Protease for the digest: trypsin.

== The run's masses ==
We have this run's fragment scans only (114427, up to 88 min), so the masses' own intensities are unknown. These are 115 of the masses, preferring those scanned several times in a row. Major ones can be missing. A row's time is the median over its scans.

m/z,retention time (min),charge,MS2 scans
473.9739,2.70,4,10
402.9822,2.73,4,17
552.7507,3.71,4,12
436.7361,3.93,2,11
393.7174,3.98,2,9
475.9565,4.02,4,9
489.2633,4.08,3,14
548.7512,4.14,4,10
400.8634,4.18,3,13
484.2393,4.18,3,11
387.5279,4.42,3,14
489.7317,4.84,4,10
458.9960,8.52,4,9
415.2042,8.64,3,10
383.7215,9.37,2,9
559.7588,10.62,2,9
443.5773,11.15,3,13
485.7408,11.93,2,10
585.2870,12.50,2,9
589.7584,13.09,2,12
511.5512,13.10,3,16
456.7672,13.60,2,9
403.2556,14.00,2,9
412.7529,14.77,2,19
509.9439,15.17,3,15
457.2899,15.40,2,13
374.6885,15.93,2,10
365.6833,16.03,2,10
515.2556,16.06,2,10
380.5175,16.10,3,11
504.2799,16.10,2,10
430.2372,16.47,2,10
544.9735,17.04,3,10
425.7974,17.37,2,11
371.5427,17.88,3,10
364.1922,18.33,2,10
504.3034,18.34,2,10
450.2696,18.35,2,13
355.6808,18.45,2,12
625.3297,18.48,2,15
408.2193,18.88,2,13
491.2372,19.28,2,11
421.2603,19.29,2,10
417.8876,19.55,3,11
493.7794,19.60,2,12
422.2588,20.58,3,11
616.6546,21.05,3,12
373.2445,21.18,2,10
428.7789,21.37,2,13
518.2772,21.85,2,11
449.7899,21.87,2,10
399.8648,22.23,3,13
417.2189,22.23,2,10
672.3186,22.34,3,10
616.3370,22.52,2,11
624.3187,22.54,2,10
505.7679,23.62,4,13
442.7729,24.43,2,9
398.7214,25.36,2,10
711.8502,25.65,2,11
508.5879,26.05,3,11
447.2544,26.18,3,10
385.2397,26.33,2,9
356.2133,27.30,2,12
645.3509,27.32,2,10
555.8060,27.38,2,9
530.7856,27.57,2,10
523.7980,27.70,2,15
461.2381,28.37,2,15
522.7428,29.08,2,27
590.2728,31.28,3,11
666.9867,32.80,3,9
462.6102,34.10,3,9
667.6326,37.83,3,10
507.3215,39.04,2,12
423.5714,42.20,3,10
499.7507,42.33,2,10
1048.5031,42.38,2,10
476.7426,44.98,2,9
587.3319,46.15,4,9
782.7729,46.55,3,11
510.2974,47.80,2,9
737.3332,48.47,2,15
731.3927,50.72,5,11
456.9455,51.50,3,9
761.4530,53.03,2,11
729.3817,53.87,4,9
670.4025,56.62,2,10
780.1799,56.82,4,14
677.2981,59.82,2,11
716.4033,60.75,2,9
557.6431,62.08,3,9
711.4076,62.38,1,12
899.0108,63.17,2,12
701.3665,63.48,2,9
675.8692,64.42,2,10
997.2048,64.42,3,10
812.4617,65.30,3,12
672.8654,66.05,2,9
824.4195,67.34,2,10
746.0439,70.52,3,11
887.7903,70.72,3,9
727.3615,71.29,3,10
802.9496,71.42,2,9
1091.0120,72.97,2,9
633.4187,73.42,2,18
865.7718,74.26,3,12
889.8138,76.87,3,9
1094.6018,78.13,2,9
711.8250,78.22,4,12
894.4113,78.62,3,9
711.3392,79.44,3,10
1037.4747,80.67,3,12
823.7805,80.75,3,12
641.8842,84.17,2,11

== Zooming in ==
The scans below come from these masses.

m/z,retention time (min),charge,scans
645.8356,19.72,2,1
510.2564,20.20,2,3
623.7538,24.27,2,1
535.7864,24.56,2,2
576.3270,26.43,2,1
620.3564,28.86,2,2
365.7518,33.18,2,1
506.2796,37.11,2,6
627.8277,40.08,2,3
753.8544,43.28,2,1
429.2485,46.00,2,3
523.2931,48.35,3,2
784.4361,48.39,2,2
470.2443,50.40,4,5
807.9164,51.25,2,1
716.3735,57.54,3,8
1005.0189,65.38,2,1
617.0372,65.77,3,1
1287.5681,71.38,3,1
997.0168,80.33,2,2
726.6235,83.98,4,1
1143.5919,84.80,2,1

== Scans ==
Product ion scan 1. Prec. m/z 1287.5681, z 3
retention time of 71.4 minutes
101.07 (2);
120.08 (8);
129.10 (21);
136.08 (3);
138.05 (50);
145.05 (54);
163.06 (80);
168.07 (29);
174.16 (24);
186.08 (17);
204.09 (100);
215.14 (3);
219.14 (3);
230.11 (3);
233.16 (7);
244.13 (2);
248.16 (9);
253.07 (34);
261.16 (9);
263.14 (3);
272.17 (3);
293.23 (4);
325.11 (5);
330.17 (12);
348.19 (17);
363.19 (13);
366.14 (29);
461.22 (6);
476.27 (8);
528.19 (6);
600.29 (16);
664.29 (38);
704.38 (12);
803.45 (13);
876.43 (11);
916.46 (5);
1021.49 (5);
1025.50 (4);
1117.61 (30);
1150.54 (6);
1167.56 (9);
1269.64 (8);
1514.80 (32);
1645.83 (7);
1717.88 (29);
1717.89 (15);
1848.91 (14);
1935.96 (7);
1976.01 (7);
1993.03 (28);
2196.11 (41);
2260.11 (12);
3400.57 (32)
Ion assignments: 248.16 is y2 +TK, 363.19 is y3 +D, 476.27 is y4 +L, 704.38 is y6 +DL, 803.45 is y7 +V, 1117.61 is y10 +SNI, 1514.80 is y14, 1645.83 is y15 +M, 261.16 is b2 +FI, 348.19 is b3 +S, 876.43 is b8, 129.10 is y1-H2O, 461.22 is b4-H2O, 233.16 is a2, 138.05 is HexNAc fragment, 168.07 is HexNAc-2H2O, 186.08 is HexNAc-H2O, 204.09 is HexNAc, 366.14 is HexHexNAc, 528.19 is Hex2HexNAc, 1993.03 is Y0, 2196.11 is Y1, 120.08 is imm(F)
Matches: {"FISMPSNVSNIVDLLDTK with an N-glycan of about 1867 Da, composition not settled, taking the precursor as the M+1 isotope peak": "high, 90%"}

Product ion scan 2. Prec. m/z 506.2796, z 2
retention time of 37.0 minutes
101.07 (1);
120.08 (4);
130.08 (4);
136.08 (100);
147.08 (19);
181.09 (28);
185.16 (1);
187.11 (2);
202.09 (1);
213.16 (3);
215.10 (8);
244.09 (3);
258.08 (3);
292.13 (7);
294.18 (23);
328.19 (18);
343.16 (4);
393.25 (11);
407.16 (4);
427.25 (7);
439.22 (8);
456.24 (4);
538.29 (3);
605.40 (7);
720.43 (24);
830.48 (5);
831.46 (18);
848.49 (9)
Ion assignments: 294.18 is y2 +FK, 393.25 is y3 +V, 605.40 is y5 +VL, 720.43 is y6 +D, 848.49 is y7 +Q, 292.13 is b2 +YQ, 407.16 is b3 +D, 830.48 is y7-H2O, 831.46 is y7-NH3, 185.16 is int. VL-CO, 187.11 is int. DV-CO, 213.16 is int. VL, 215.10 is int. DV, 244.09 is int. QD, 328.19 is int. DVL, 343.16 is int. QDV, 427.25 is int. DVLV, 456.24 is int. QDVL, 101.07 is imm(Q), 120.08 is imm(F), 136.08 is imm(Y)
Matches: {"YQDVLVFK": "very high, 99%"}

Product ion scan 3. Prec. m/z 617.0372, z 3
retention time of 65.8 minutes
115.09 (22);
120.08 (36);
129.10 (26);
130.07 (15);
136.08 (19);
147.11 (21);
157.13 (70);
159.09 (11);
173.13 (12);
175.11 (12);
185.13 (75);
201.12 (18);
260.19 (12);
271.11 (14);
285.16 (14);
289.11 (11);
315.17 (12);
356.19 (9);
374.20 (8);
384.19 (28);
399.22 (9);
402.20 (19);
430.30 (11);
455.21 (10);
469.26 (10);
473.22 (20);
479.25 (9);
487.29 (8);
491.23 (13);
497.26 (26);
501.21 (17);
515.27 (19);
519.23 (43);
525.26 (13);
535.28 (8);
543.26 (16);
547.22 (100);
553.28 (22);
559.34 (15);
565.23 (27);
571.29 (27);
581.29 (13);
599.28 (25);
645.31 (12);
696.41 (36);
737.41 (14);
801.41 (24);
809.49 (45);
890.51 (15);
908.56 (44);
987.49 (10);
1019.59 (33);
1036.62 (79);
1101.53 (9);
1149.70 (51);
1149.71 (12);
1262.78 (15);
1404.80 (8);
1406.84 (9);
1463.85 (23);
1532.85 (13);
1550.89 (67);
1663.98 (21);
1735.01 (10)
Ion assignments: 147.11 is y1 +K, 260.19 is y2 +L, 430.30 is y4 +GL, 559.34 is y5 +E, 696.41 is y6 +H, 809.49 is y7 +L, 908.56 is y8 +V, 1036.62 is y9 +Q, 1149.70 is y10 +I, 1262.78 is y11 +L, 1406.84 is y13 +GS, 1463.85 is y14 +G, 1550.89 is y15 +S, 1663.98 is y16 +I, 1735.01 is y17 +A, 185.13 is b2 +IA, 1019.59 is y9-NH3, 157.13 is a2, 173.13 is int. IS-CO, 201.12 is int. IS, 289.11 is int. SGGS, 315.17 is int. ISGG
Matches: {"IAISGGSLIQVLHEGLLK as its M+1 isotope": "very high, 99%"}

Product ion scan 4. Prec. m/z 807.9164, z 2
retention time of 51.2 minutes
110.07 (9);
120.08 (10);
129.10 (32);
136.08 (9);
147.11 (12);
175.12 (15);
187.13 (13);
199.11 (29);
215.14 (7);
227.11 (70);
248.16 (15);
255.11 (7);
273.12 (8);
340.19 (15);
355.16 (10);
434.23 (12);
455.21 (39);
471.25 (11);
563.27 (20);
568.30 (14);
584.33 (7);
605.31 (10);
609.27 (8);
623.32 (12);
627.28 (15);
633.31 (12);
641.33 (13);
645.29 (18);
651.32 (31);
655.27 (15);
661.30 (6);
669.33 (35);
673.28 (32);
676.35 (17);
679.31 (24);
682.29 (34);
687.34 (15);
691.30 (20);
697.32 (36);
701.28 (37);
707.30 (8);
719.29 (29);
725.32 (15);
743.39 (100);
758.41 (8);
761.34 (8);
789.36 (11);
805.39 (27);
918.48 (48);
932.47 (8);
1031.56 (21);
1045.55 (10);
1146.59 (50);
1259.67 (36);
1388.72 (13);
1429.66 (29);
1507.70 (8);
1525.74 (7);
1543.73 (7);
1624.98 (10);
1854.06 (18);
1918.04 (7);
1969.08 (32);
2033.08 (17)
Ion assignments: 147.11 is y1 +K, 248.16 is y2 +T, 434.23 is y4 +AD, 563.27 is y5 +E, 676.35 is y6 +I, 805.39 is y7 +E, 918.48 is y8 +I, 1031.56 is y9 +I, 1146.59 is y10 +D, 1259.67 is y11 +I, 1388.72 is y12 +E, 743.39 is y13^2+ +P, 355.16 is b4, 340.19 is int. PEI, 455.21 is int. PEID, 471.25 is int. EIDI, 568.30 is int. PEIDI
Matches: {"GAPEIDIIEIEADTK as its M+1 isotope": "very high, 99%"}

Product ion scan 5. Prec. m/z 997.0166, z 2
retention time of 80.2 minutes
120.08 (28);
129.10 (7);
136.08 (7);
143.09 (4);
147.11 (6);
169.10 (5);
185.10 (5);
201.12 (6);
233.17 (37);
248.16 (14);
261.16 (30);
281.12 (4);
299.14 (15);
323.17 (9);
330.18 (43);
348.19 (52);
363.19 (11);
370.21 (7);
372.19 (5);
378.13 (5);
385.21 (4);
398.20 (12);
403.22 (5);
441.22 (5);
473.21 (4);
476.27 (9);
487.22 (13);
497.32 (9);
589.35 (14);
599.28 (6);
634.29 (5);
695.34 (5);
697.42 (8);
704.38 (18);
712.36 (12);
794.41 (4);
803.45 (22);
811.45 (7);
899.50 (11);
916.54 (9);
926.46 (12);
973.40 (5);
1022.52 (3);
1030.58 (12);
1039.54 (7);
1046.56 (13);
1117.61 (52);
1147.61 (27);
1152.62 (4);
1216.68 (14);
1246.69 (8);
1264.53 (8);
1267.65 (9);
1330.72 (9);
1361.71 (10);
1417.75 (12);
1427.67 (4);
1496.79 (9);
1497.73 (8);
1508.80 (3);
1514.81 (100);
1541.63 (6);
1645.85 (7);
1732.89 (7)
Ion assignments: 147.11 is y1 +K, 248.16 is y2 +T, 363.19 is y3 +D, 476.27 is y4 +L, 589.35 is y5 +L, 704.38 is y6 +D, 803.45 is y7 +V, 916.54 is y8 +I, 1030.58 is y9 +N, 1117.61 is y10 +S, 1216.68 is y11 +V, 1330.72 is y12 +N, 1417.75 is y13 +S, 1514.81 is y14 +P, 1645.85 is y15 +M, 1732.89 is y16 +S, 261.16 is b2 +FI, 348.19 is b3 +S, 1496.79 is y14-H2O, 330.18 is b3-H2O, 233.17 is a2, 398.20 is int. PSNV, 599.28 is int. PSNVSN, 120.08 is imm(F)
Matches: {"FISMPSNVSNIVDLLDTK": "very high, 99%"}

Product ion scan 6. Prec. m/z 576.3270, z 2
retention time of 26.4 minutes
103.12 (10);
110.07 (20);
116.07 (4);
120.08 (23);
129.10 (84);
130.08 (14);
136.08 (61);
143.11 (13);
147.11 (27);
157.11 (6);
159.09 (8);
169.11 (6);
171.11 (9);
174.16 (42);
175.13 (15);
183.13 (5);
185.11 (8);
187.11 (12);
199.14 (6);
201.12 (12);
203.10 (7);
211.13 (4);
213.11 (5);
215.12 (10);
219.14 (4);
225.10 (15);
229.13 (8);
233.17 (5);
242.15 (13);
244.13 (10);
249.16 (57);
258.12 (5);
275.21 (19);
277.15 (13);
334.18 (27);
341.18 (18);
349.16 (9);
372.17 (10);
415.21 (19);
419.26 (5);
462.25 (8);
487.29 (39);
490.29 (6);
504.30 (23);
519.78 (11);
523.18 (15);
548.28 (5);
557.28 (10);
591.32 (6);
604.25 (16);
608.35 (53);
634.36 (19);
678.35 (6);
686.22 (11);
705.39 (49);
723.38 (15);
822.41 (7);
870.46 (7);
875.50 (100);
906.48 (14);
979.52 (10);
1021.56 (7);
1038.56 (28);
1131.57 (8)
Ion assignments: 275.21 is y2 +KK, 487.29 is y4 +PD, 634.36 is y5 +F, 705.39 is y6 +A, 875.50 is y8 +GI, 1038.56 is y9 +Y, 519.78 is y9^2+, 277.15 is b2 +IY, 334.18 is b3 +G, 129.10 is y1-H2O, 249.16 is a2, 242.15 is int. GIA, 341.18 is int. PDK, 120.08 is imm(F), 136.08 is imm(Y)
Matches: {"IYGIAFPDKK": "very high, 99%"}

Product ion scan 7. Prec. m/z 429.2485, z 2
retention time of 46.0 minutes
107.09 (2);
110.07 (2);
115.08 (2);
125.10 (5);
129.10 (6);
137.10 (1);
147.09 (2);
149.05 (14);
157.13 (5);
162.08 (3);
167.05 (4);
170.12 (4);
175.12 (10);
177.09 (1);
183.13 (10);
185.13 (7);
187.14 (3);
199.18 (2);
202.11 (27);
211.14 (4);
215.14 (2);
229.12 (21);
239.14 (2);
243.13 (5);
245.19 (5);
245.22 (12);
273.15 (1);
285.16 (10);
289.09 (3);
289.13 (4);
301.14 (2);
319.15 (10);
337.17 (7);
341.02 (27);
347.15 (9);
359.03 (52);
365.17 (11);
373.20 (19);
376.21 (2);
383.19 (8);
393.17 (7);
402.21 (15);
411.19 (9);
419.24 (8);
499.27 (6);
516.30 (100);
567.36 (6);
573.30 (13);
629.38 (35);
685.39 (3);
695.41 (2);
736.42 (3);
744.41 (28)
Ion assignments: 175.12 is y1 +R, 419.24 is y3 +LM, 516.30 is y4 +P, 629.38 is y5 +L, 744.41 is y6 +D, 229.12 is b2 +LD, 289.13 is y2-NH3, 402.21 is y3-NH3, 499.27 is y4-NH3, 211.14 is int. LP
Matches: {"LDLPLMR": "very high, 98%"}

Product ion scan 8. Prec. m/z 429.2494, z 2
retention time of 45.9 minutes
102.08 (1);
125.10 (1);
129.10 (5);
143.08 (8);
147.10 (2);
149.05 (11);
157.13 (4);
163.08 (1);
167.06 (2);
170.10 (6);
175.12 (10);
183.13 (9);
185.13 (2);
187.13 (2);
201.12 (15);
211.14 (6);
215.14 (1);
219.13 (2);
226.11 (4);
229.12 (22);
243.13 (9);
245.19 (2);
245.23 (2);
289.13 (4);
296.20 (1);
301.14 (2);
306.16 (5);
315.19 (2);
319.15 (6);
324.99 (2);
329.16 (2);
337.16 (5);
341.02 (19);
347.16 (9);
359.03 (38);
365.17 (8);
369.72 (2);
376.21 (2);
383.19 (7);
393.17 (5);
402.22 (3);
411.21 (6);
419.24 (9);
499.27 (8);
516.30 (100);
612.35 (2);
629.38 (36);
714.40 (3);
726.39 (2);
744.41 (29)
The same precursor as scan 7 and at about the same time. Recurring here: scan 7's b2, y1, y3, y4, y5 and y6.
Ion assignments: 175.12 is y1 +R, 306.16 is y2 +M, 419.24 is y3 +L, 516.30 is y4 +P, 629.38 is y5 +L, 315.19 is y5^2+, 744.41 is y6 +D, 229.12 is b2 +LD, 289.13 is y2-NH3, 402.22 is y3-NH3, 499.27 is y4-NH3, 612.35 is y5-NH3, 726.39 is y6-H2O, 201.12 is a2, 211.14 is int. LP
Matches: {"LDLPLMR": "very high, 99%"}

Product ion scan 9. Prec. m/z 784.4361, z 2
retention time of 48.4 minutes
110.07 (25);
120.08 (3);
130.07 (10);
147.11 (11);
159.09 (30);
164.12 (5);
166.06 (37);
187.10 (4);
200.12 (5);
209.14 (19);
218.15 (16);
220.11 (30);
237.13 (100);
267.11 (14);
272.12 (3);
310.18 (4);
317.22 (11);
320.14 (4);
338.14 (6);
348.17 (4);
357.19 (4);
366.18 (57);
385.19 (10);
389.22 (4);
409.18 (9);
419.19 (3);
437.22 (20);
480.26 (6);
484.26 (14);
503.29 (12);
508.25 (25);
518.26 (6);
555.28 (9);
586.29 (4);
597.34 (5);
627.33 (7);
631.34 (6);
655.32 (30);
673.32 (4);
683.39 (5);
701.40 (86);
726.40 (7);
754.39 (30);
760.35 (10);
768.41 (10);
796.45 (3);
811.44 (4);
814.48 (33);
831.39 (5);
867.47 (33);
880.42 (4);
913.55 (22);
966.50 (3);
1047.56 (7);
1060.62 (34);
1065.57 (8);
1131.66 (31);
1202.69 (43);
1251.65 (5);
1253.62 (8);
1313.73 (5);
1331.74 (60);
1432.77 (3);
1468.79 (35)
Ion assignments: 147.11 is y1 +K, 218.15 is y2 +A, 317.22 is y3 +V, 503.29 is y4 +W, 701.40 is y6 +PT, 814.48 is y7 +L, 913.55 is y8 +V, 1060.62 is y9 +F, 1131.66 is y10 +A, 1202.69 is y11 +A, 1331.74 is y12 +E, 1468.79 is y13 +H, 237.13 is b2 +VH, 366.18 is b3 +E, 437.22 is b4 +A, 508.25 is b5 +A, 655.32 is b6 +F, 754.39 is b7 +V, 867.47 is b8 +L, 1065.57 is b10 +PT, 1251.65 is b11 +W, 683.39 is y6-H2O, 1313.73 is y12-H2O, 348.17 is b3-H2O, 1047.56 is b10-H2O, 209.14 is a2, 480.26 is a5, 627.33 is a6, 726.40 is a7, 267.11 is int. HE, 272.12 is int. EAA, 320.14 is int. HEA-H2O, 338.14 is int. HEA, 357.19 is int. WVA, 385.19 is int. PTW, 389.22 is int. AAFV, 409.18 is int. HEAA, 419.19 is int. EAAF, 484.26 is int. PTWV, 110.07 is imm(H), 120.08 is imm(F), 159.09 is imm(W)
Matches: {"VHEAAFVLPTWVAK": "very high, 99%"}

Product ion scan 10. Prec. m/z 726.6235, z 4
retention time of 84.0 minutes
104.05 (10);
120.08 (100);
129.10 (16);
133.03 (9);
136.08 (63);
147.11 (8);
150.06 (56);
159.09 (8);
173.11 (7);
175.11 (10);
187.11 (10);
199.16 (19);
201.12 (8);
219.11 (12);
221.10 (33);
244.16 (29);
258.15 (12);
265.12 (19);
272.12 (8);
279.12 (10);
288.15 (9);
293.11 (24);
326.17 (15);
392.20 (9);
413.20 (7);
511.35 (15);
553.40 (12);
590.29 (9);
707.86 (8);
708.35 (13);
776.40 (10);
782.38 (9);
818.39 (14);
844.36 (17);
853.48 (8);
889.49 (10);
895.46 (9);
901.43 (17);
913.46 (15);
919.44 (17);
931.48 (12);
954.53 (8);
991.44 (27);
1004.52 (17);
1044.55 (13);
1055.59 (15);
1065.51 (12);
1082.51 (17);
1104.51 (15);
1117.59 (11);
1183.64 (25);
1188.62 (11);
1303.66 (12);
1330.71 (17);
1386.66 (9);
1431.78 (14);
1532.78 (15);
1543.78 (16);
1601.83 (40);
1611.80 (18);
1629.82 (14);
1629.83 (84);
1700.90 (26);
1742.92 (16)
Ion assignments: 853.48 is y7, 954.53 is y8 +T, 1055.59 is y9 +T, 1183.64 is y11 +GA, 1330.71 is y12 +F, 1601.83 is y15 +GDV, 1700.90 is y16 +V, 844.36 is b8, 991.44 is b9 +F, 1104.51 is b10 +L, 272.12 is int. VGD, 120.08 is imm(F)
Matches: {"DADKEDVAFLVVGDVFGATTHTDLVLR": "high, 90%"}

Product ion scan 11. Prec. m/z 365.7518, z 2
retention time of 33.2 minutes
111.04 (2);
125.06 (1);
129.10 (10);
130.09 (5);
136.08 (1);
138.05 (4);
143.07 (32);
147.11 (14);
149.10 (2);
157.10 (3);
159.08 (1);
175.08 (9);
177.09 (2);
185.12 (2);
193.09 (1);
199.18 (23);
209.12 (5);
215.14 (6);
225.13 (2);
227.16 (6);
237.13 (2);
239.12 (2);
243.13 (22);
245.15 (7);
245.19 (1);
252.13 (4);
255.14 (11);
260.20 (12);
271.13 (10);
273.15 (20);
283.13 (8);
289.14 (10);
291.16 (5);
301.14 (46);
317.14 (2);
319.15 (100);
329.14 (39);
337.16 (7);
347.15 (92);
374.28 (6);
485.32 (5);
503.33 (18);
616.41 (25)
Ion assignments: no assignments
Matches: unidentified

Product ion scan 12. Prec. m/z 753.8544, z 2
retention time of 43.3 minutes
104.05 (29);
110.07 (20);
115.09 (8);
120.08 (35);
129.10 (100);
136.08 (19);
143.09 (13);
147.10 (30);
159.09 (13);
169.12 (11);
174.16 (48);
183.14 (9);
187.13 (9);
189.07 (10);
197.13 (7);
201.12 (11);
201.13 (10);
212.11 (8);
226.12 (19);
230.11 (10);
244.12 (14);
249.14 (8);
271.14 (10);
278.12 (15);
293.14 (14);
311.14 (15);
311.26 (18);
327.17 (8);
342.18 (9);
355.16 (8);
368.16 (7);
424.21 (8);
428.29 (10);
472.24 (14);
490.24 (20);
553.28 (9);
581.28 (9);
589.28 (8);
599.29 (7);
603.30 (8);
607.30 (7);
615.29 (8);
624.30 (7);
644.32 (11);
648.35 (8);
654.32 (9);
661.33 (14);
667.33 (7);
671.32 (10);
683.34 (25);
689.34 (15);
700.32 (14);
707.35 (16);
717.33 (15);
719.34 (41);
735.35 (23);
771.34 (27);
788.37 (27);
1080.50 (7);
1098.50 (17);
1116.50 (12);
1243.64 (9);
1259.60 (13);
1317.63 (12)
Ion assignments: 278.12 is y3 +MGA, 719.34 is y8, 271.14 is b4, 342.18 is b5 +A, 603.30 is b7 +NF, 717.33 is b8 +N, 788.37 is b9 +A, 1116.50 is b13, 700.32 is b8-NH3, 771.34 is b9-NH3, 1098.50 is b13-H2O, 226.12 is int. APG, 104.05 is imm(M), 120.08 is imm(F)
Matches: {"GAAAANFNAPGSSLMGA": "high, 90%"}

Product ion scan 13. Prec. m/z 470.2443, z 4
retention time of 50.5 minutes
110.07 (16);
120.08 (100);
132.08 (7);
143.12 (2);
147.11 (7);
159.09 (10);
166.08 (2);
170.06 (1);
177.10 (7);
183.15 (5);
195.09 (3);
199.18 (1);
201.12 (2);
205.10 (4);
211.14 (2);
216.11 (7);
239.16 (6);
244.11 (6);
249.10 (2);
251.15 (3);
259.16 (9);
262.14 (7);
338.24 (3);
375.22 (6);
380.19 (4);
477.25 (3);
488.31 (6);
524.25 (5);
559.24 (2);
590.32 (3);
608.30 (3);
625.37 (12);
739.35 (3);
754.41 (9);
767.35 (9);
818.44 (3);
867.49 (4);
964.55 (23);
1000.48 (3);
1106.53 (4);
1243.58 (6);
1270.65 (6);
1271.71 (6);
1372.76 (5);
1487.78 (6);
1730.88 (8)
Ion assignments: 147.11 is y1 +K, 262.14 is y2 +D, 375.22 is y3 +I, 488.31 is y4 +I, 625.37 is y5 +H, 754.41 is y6 +E, 867.49 is y7 +I, 964.55 is y8 +P, 1271.71 is y11 +HGL, 1372.76 is y12 +T, 1487.78 is y13 +D, 1730.88 is y15 +GW, 205.10 is b2 +FG, 177.10 is a2, 183.15 is int. LP-CO, 195.09 is int. HG, 211.14 is int. LP, 216.11 is int. GW-CO, 244.11 is int. GW, 251.15 is int. HI, 380.19 is int. IEH, 477.25 is int. PIEH, 110.07 is imm(H), 120.08 is imm(F), 159.09 is imm(W)
Matches: {"FGWDTHGLPIEHIIDK": "very high, 99%"}

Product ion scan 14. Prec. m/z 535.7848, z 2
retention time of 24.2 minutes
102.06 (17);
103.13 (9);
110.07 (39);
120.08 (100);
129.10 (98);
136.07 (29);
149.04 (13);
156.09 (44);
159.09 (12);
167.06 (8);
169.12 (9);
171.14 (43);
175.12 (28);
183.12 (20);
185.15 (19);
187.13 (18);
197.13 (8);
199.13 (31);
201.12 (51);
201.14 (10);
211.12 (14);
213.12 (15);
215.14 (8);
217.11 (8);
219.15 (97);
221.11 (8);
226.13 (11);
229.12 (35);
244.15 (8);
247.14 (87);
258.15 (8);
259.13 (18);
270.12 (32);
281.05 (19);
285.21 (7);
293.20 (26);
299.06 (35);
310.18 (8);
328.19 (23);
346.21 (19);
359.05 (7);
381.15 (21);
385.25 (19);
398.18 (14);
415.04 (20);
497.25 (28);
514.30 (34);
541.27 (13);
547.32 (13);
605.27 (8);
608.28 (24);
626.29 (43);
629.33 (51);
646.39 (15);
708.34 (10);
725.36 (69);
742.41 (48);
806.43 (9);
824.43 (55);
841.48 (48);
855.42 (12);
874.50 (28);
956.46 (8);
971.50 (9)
Ion assignments: 270.12 is y3 +GGH, 398.18 is y4 +Q, 497.25 is y5 +V, 626.29 is y6 +E, 725.36 is y7 +V, 824.43 is y8 +V, 971.50 is y9 +F, 247.14 is b2 +VF, 346.21 is b3 +V, 381.15 is y4-NH3, 608.28 is y6-H2O, 219.15 is a2, 328.19 is int. VVE, 110.07 is imm(H), 120.08 is imm(F)
Matches: {"VFVVEVQGGH": "very high, 99%"}

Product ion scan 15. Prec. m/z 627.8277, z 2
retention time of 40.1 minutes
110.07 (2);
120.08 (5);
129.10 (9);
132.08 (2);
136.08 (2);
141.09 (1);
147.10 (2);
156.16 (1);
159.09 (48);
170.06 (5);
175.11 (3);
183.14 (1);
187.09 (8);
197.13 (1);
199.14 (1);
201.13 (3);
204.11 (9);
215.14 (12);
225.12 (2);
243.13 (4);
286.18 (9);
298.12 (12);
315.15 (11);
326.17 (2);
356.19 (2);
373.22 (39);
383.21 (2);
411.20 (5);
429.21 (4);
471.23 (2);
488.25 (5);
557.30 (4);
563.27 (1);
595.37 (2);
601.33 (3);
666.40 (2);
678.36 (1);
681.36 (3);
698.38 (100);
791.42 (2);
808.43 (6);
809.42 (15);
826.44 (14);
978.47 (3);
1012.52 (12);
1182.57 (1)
Ion assignments: 373.22 is y3 +PTR, 488.25 is y4 +D, 601.33 is y5 +I, 698.38 is y6 +P, 826.44 is y7 +Q, 1012.52 is y8 +W, 243.13 is b2 +EL, 429.21 is b3 +W, 356.19 is y3-NH3, 681.36 is y6-NH3, 808.43 is y7-H2O, 809.42 is y7-NH3, 411.20 is b3-H2O, 215.14 is a2, 315.15 is int. WQ, 326.17 is int. PID, 159.09 is imm(W)
Matches: {"ELWQPIDPTR": "very high, 99%"}

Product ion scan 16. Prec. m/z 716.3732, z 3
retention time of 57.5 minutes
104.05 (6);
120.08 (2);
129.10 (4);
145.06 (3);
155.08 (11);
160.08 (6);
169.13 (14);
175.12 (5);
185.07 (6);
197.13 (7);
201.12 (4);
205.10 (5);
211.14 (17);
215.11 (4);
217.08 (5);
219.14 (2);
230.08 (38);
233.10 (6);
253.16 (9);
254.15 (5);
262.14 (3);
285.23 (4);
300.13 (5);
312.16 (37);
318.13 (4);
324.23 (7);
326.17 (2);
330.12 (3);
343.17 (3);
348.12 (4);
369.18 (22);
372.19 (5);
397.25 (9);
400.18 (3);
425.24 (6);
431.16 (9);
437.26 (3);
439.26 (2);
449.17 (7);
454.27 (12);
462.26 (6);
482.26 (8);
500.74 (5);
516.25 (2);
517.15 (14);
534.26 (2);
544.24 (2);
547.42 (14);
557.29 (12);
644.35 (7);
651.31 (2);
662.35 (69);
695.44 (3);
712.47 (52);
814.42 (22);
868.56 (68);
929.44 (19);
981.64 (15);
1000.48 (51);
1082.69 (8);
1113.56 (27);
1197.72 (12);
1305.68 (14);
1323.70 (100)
Ion assignments: 175.12 is y1 +R, 462.26 is y4 +SLS, 814.42 is y7 +TNH, 929.44 is y8 +D, 1000.48 is y9 +A, 500.74 is y9^2+, 1113.56 is y10 +I, 557.29 is y10^2+, 1323.70 is y12 +PL, 662.35 is y12^2+, 230.08 is b3 +DGG, 400.18 is b5 +LG, 1305.68 is y12-H2O, 145.06 is a2, 372.19 is a5, 155.08 is int. GP, 169.13 is int. PV-CO, 197.13 is int. PV, 211.14 is int. IP, 217.08 is int. DT, 254.15 is int. GPV, 312.16 is int. PVD, 324.23 is int. IPL, 369.18 is int. GPVD, 425.24 is int. PVDI, 439.26 is int. DIPL
Matches: {"DGGLGPVDIPLIADTNHSLSR": "very high, 99%"}
Probable co-eluting peptide: MTDTIGVPILLTR (2+), giving 233.10 is b2, 449.17 is b4, 712.47 is y6, 868.56 is y8, 981.64 is y9, 1082.69 is y10, 1197.72 is y11

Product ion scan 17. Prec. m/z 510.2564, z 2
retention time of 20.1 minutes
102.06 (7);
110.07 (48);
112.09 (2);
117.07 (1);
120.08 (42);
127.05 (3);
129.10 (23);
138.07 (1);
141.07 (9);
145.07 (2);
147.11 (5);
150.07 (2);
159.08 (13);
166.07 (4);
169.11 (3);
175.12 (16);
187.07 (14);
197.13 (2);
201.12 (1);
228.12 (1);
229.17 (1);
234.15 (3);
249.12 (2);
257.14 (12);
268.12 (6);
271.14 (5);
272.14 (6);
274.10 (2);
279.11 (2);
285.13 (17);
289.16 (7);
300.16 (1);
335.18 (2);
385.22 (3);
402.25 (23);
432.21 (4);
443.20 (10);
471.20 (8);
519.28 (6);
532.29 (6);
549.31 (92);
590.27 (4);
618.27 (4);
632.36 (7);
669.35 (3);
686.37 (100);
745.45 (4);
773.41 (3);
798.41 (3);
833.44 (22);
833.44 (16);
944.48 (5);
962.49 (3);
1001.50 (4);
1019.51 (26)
Ion assignments: 175.12 is y1 +R, 289.16 is y2 +N, 402.25 is y3 +L, 549.31 is y4 +F, 686.37 is y5 +H, 833.44 is y6 +F, 962.49 is y7 +E, 187.07 is b2 +GE, 471.20 is b4 +FH, 618.27 is b5 +F, 272.14 is y2-NH3, 385.22 is y3-NH3, 532.29 is y4-NH3, 669.35 is y5-NH3, 335.18 is y5-NH3^2+, 944.48 is y7-H2O, 159.08 is a2, 443.20 is a4, 590.27 is a5, 1019.51 is parent, 257.14 is int. FH-CO, 285.13 is int. FH, 432.21 is int. FHF, 102.06 is imm(E), 110.07 is imm(H), 112.09 is imm(R-NH3), 120.08 is imm(F)
Matches: {"GEFHFLNR": "very high, 99%"}

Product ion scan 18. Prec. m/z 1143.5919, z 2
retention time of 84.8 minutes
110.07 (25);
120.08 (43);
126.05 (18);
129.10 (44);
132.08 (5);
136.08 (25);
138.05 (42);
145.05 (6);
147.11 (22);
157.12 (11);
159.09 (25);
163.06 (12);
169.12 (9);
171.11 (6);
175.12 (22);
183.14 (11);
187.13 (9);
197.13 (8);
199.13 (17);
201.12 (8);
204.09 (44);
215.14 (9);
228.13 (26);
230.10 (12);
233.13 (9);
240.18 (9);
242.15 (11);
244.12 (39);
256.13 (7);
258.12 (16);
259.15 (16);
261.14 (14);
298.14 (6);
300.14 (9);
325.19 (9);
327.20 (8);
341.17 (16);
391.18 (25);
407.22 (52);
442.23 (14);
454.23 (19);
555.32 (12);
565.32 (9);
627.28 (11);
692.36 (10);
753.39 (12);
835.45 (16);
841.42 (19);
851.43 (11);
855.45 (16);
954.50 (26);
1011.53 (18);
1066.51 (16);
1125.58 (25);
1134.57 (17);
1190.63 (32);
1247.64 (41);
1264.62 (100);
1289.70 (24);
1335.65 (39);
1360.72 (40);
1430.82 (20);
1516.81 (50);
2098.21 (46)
Ion assignments: 407.22 is y3 +PYK, 692.36 is y6 +GEV, 1190.63 is y10, 1247.64 is y11 +G, 1360.72 is y12 +L, 1516.81 is y14 +GV, 391.18 is b3 +GWF, 327.20 is int. GVLG, 110.07 is imm(H), 120.08 is imm(F), 136.08 is imm(Y)
Matches: {"GWFYTLGVLGTHLFGEVPYK as its M+2 isotope": "moderate, 70%"}

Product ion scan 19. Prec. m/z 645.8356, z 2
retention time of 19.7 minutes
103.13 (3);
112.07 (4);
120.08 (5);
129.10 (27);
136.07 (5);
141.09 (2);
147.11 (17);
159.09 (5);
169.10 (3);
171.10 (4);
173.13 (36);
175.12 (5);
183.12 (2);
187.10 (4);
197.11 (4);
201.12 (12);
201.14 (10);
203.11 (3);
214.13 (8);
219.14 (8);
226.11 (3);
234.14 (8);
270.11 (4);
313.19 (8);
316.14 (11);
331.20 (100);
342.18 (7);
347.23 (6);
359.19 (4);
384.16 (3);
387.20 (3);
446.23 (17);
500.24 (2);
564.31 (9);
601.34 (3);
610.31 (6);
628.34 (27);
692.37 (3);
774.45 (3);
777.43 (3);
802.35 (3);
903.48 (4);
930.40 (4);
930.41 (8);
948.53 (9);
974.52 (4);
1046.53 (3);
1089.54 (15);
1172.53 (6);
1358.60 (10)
Ion assignments: 147.11 is y1 +K, 347.23 is y3 +SL, 774.45 is y7, 903.48 is y8 +E, 974.52 is y9 +A, 1089.54 is y10 +D, 201.12 is b2 +TV, 316.14 is b3 +D, 173.13 is a2
Matches: {"TVDAENDVVSLK as its M+1 isotope": "very high, 99%"}

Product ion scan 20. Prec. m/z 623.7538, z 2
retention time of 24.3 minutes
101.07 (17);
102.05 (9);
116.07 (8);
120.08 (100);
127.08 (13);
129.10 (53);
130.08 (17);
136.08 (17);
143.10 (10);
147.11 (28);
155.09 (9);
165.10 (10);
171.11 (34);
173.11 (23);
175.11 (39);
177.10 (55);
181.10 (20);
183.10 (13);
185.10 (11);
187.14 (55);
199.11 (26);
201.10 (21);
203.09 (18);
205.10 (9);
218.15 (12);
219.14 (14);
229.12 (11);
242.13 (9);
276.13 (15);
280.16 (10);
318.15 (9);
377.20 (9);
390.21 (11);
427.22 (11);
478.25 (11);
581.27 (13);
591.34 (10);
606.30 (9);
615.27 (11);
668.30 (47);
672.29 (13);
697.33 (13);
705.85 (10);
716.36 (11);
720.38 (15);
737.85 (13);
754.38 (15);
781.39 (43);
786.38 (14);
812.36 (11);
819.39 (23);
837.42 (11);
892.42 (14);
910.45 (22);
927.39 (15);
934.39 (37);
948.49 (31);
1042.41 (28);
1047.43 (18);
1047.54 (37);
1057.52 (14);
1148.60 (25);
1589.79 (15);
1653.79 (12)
Ion assignments: 147.11 is y1 +K, 390.21 is y3 +GW, 697.33 is y6 +SGY, 812.36 is y7 +D, 927.39 is y8 +D, 1042.41 is y9 +D, 205.10 is b2 +GF, 177.10 is a2, 120.08 is imm(F), 136.08 is imm(Y)
Matches: {"GFDDDSGYGWK": "very high, 99%"}

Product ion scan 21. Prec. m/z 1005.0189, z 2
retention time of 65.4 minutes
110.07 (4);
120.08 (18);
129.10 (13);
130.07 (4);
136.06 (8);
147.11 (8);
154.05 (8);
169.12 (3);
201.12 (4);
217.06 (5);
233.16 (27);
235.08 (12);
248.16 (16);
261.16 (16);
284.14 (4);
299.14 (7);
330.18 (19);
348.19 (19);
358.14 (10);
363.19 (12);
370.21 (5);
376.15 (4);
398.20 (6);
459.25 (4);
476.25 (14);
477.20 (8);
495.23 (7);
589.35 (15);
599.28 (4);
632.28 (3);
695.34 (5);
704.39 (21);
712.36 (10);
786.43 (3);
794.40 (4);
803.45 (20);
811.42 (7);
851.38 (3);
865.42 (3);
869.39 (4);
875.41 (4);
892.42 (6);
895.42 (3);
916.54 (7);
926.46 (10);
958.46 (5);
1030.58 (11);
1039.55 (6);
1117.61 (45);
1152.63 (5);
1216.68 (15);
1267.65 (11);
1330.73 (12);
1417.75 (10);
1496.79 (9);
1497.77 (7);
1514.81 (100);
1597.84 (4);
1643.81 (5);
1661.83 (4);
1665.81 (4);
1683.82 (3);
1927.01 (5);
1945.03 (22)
Compared with scan 5, this peptide measures about 16.00 Da heavier. Recurring here: that scan's y7, y8, y9, y10, y11, y12, y13 and y14. Moved by the same mass: that scan's y15 to 1661.83.
Ion assignments: 147.11 is y1 +K, 248.16 is y2 +T, 363.19 is y3 +D, 589.35 is y5 +LL, 704.39 is y6 +D, 803.45 is y7 +V, 916.54 is y8 +I, 1030.58 is y9 +N, 1117.61 is y10 +S, 1216.68 is y11 +V, 1330.73 is y12 +N, 1417.75 is y13 +S, 1514.81 is y14 +P, 1661.83 is y15 +M[+15.9949], 261.16 is b2 +FI, 348.19 is b3 +S, 495.23 is b4 +M[+15.9949], 892.42 is b8, 129.10 is y1-H2O, 459.25 is y4-NH3, 786.43 is y7-NH3, 1496.79 is y14-H2O, 1497.77 is y14-NH3, 1597.84 is y15-CH4SO, 330.18 is b3-H2O, 875.41 is b8-NH3, 233.16 is a2, 201.12 is int. IS, 217.06 is int. SM[+15.9949]-H2O, 235.08 is int. SM[+15.9949], 398.20 is int. PSNV, 599.28 is int. PSNVSN, 120.08 is imm(F)
Matches: {"FISM[+15.9949]PSNVSNIVDLLDTK": "very high, 99%"}

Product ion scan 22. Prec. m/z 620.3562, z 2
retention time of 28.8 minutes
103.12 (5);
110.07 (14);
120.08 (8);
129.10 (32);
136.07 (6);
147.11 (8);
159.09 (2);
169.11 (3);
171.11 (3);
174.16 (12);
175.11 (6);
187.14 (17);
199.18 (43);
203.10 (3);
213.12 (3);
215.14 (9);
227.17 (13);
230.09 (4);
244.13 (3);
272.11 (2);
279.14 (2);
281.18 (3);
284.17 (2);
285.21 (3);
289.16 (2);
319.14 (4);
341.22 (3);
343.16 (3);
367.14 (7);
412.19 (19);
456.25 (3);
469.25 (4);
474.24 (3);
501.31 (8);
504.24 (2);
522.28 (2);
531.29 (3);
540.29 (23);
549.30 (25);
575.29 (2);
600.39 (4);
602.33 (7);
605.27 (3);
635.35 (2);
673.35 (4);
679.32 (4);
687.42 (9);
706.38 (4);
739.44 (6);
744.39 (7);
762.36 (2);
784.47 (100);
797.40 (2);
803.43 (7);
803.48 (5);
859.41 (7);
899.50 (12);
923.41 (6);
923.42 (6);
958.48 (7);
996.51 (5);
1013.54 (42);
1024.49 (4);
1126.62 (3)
Ion assignments: 289.16 is y2 +NR, 501.31 is y4 +VL, 600.39 is y5 +V, 687.42 is y6 +S, 784.47 is y7 +P, 899.50 is y8 +D, 1013.54 is y9 +N, 1126.62 is y10 +I, 227.17 is b2 +LI, 341.22 is b3 +N, 456.25 is b4 +D, 996.51 is y9-NH3, 199.18 is a2, 343.16 is int. IND
Matches: {"LINDPSVVLNR": "very high, 99%"}
Probable co-eluting peptide: KATETAAAVDVPALEM[+15.9949]VK (3+), giving 673.35 is b7, 706.38 is y6, 744.39 is b8, 803.43 is y7, 958.48 is b10

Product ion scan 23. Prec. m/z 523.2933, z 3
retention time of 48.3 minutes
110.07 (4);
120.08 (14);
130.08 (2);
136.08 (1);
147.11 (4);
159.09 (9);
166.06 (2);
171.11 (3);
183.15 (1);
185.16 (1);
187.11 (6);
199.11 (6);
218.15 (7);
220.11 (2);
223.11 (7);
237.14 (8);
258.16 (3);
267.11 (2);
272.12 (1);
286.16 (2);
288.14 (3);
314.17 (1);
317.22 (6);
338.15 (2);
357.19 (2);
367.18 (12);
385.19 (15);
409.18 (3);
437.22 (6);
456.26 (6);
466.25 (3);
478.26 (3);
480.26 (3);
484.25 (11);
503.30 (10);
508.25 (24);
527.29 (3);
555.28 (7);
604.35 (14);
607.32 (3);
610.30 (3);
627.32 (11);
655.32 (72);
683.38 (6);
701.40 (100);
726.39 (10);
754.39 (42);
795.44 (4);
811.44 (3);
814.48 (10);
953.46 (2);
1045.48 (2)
Same neutral mass as scan 9, at another charge and at about the same time. The peaks in common include that scan's b6, b7, y1, y2, y3, y4, y6 and y7.
Ion assignments: 147.11 is y1 +K, 218.15 is y2 +A, 317.22 is y3 +V, 503.30 is y4 +W, 604.35 is y5 +T, 701.40 is y6 +P, 814.48 is y7 +L, 237.14 is b2 +VH, 508.25 is b5 +EAA, 655.32 is b6 +F, 754.39 is b7 +V, 726.39 is y13-NH3^2+, 480.26 is a5, 627.32 is a6, 171.11 is int. VA, 199.11 is int. PT, 258.16 is int. WV-CO, 267.11 is int. HE, 272.12 is int. EAA, 286.16 is int. WV, 288.14 is int. TW, 338.15 is int. HEA, 357.19 is int. WVA, 367.18 is int. PTW-H2O, 385.19 is int. PTW, 409.18 is int. HEAA, 484.25 is int. PTWV, 110.07 is imm(H), 120.08 is imm(F), 159.09 is imm(W)
Matches: {"VHEAAFVLPTWVAK": "very high, 99%"}

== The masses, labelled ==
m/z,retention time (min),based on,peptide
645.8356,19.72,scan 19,TVDAENDVVSLK as its M+1 isotope
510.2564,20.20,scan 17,GEFHFLNR
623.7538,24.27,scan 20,GFDDDSGYGWK
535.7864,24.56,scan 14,VFVVEVQGGH
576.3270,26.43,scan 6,IYGIAFPDKK
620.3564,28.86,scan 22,LINDPSVVLNR
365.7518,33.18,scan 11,no label
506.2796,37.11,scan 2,YQDVLVFK
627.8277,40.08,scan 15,ELWQPIDPTR
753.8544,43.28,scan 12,GAAAANFNAPGSSLMGA
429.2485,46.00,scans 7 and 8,LDLPLMR
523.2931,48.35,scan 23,VHEAAFVLPTWVAK
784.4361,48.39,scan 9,VHEAAFVLPTWVAK
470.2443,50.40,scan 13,FGWDTHGLPIEHIIDK
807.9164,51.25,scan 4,GAPEIDIIEIEADTK as its M+1 isotope
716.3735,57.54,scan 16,DGGLGPVDIPLIADTNHSLSR
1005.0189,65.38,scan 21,FISM[+15.9949]PSNVSNIVDLLDTK
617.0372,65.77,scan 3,IAISGGSLIQVLHEGLLK as its M+1 isotope
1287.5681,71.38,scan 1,"FISMPSNVSNIVDLLDTK, glycosylated (about 1867 Da of glycan, composition uncertain), taking the precursor as the M+1 isotope peak"
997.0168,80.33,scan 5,FISMPSNVSNIVDLLDTK
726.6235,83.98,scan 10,DADKEDVAFLVVGDVFGATTHTDLVLR
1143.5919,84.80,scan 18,GWFYTLGVLGTHLFGEVPYK as its M+2 isotope (uncertain)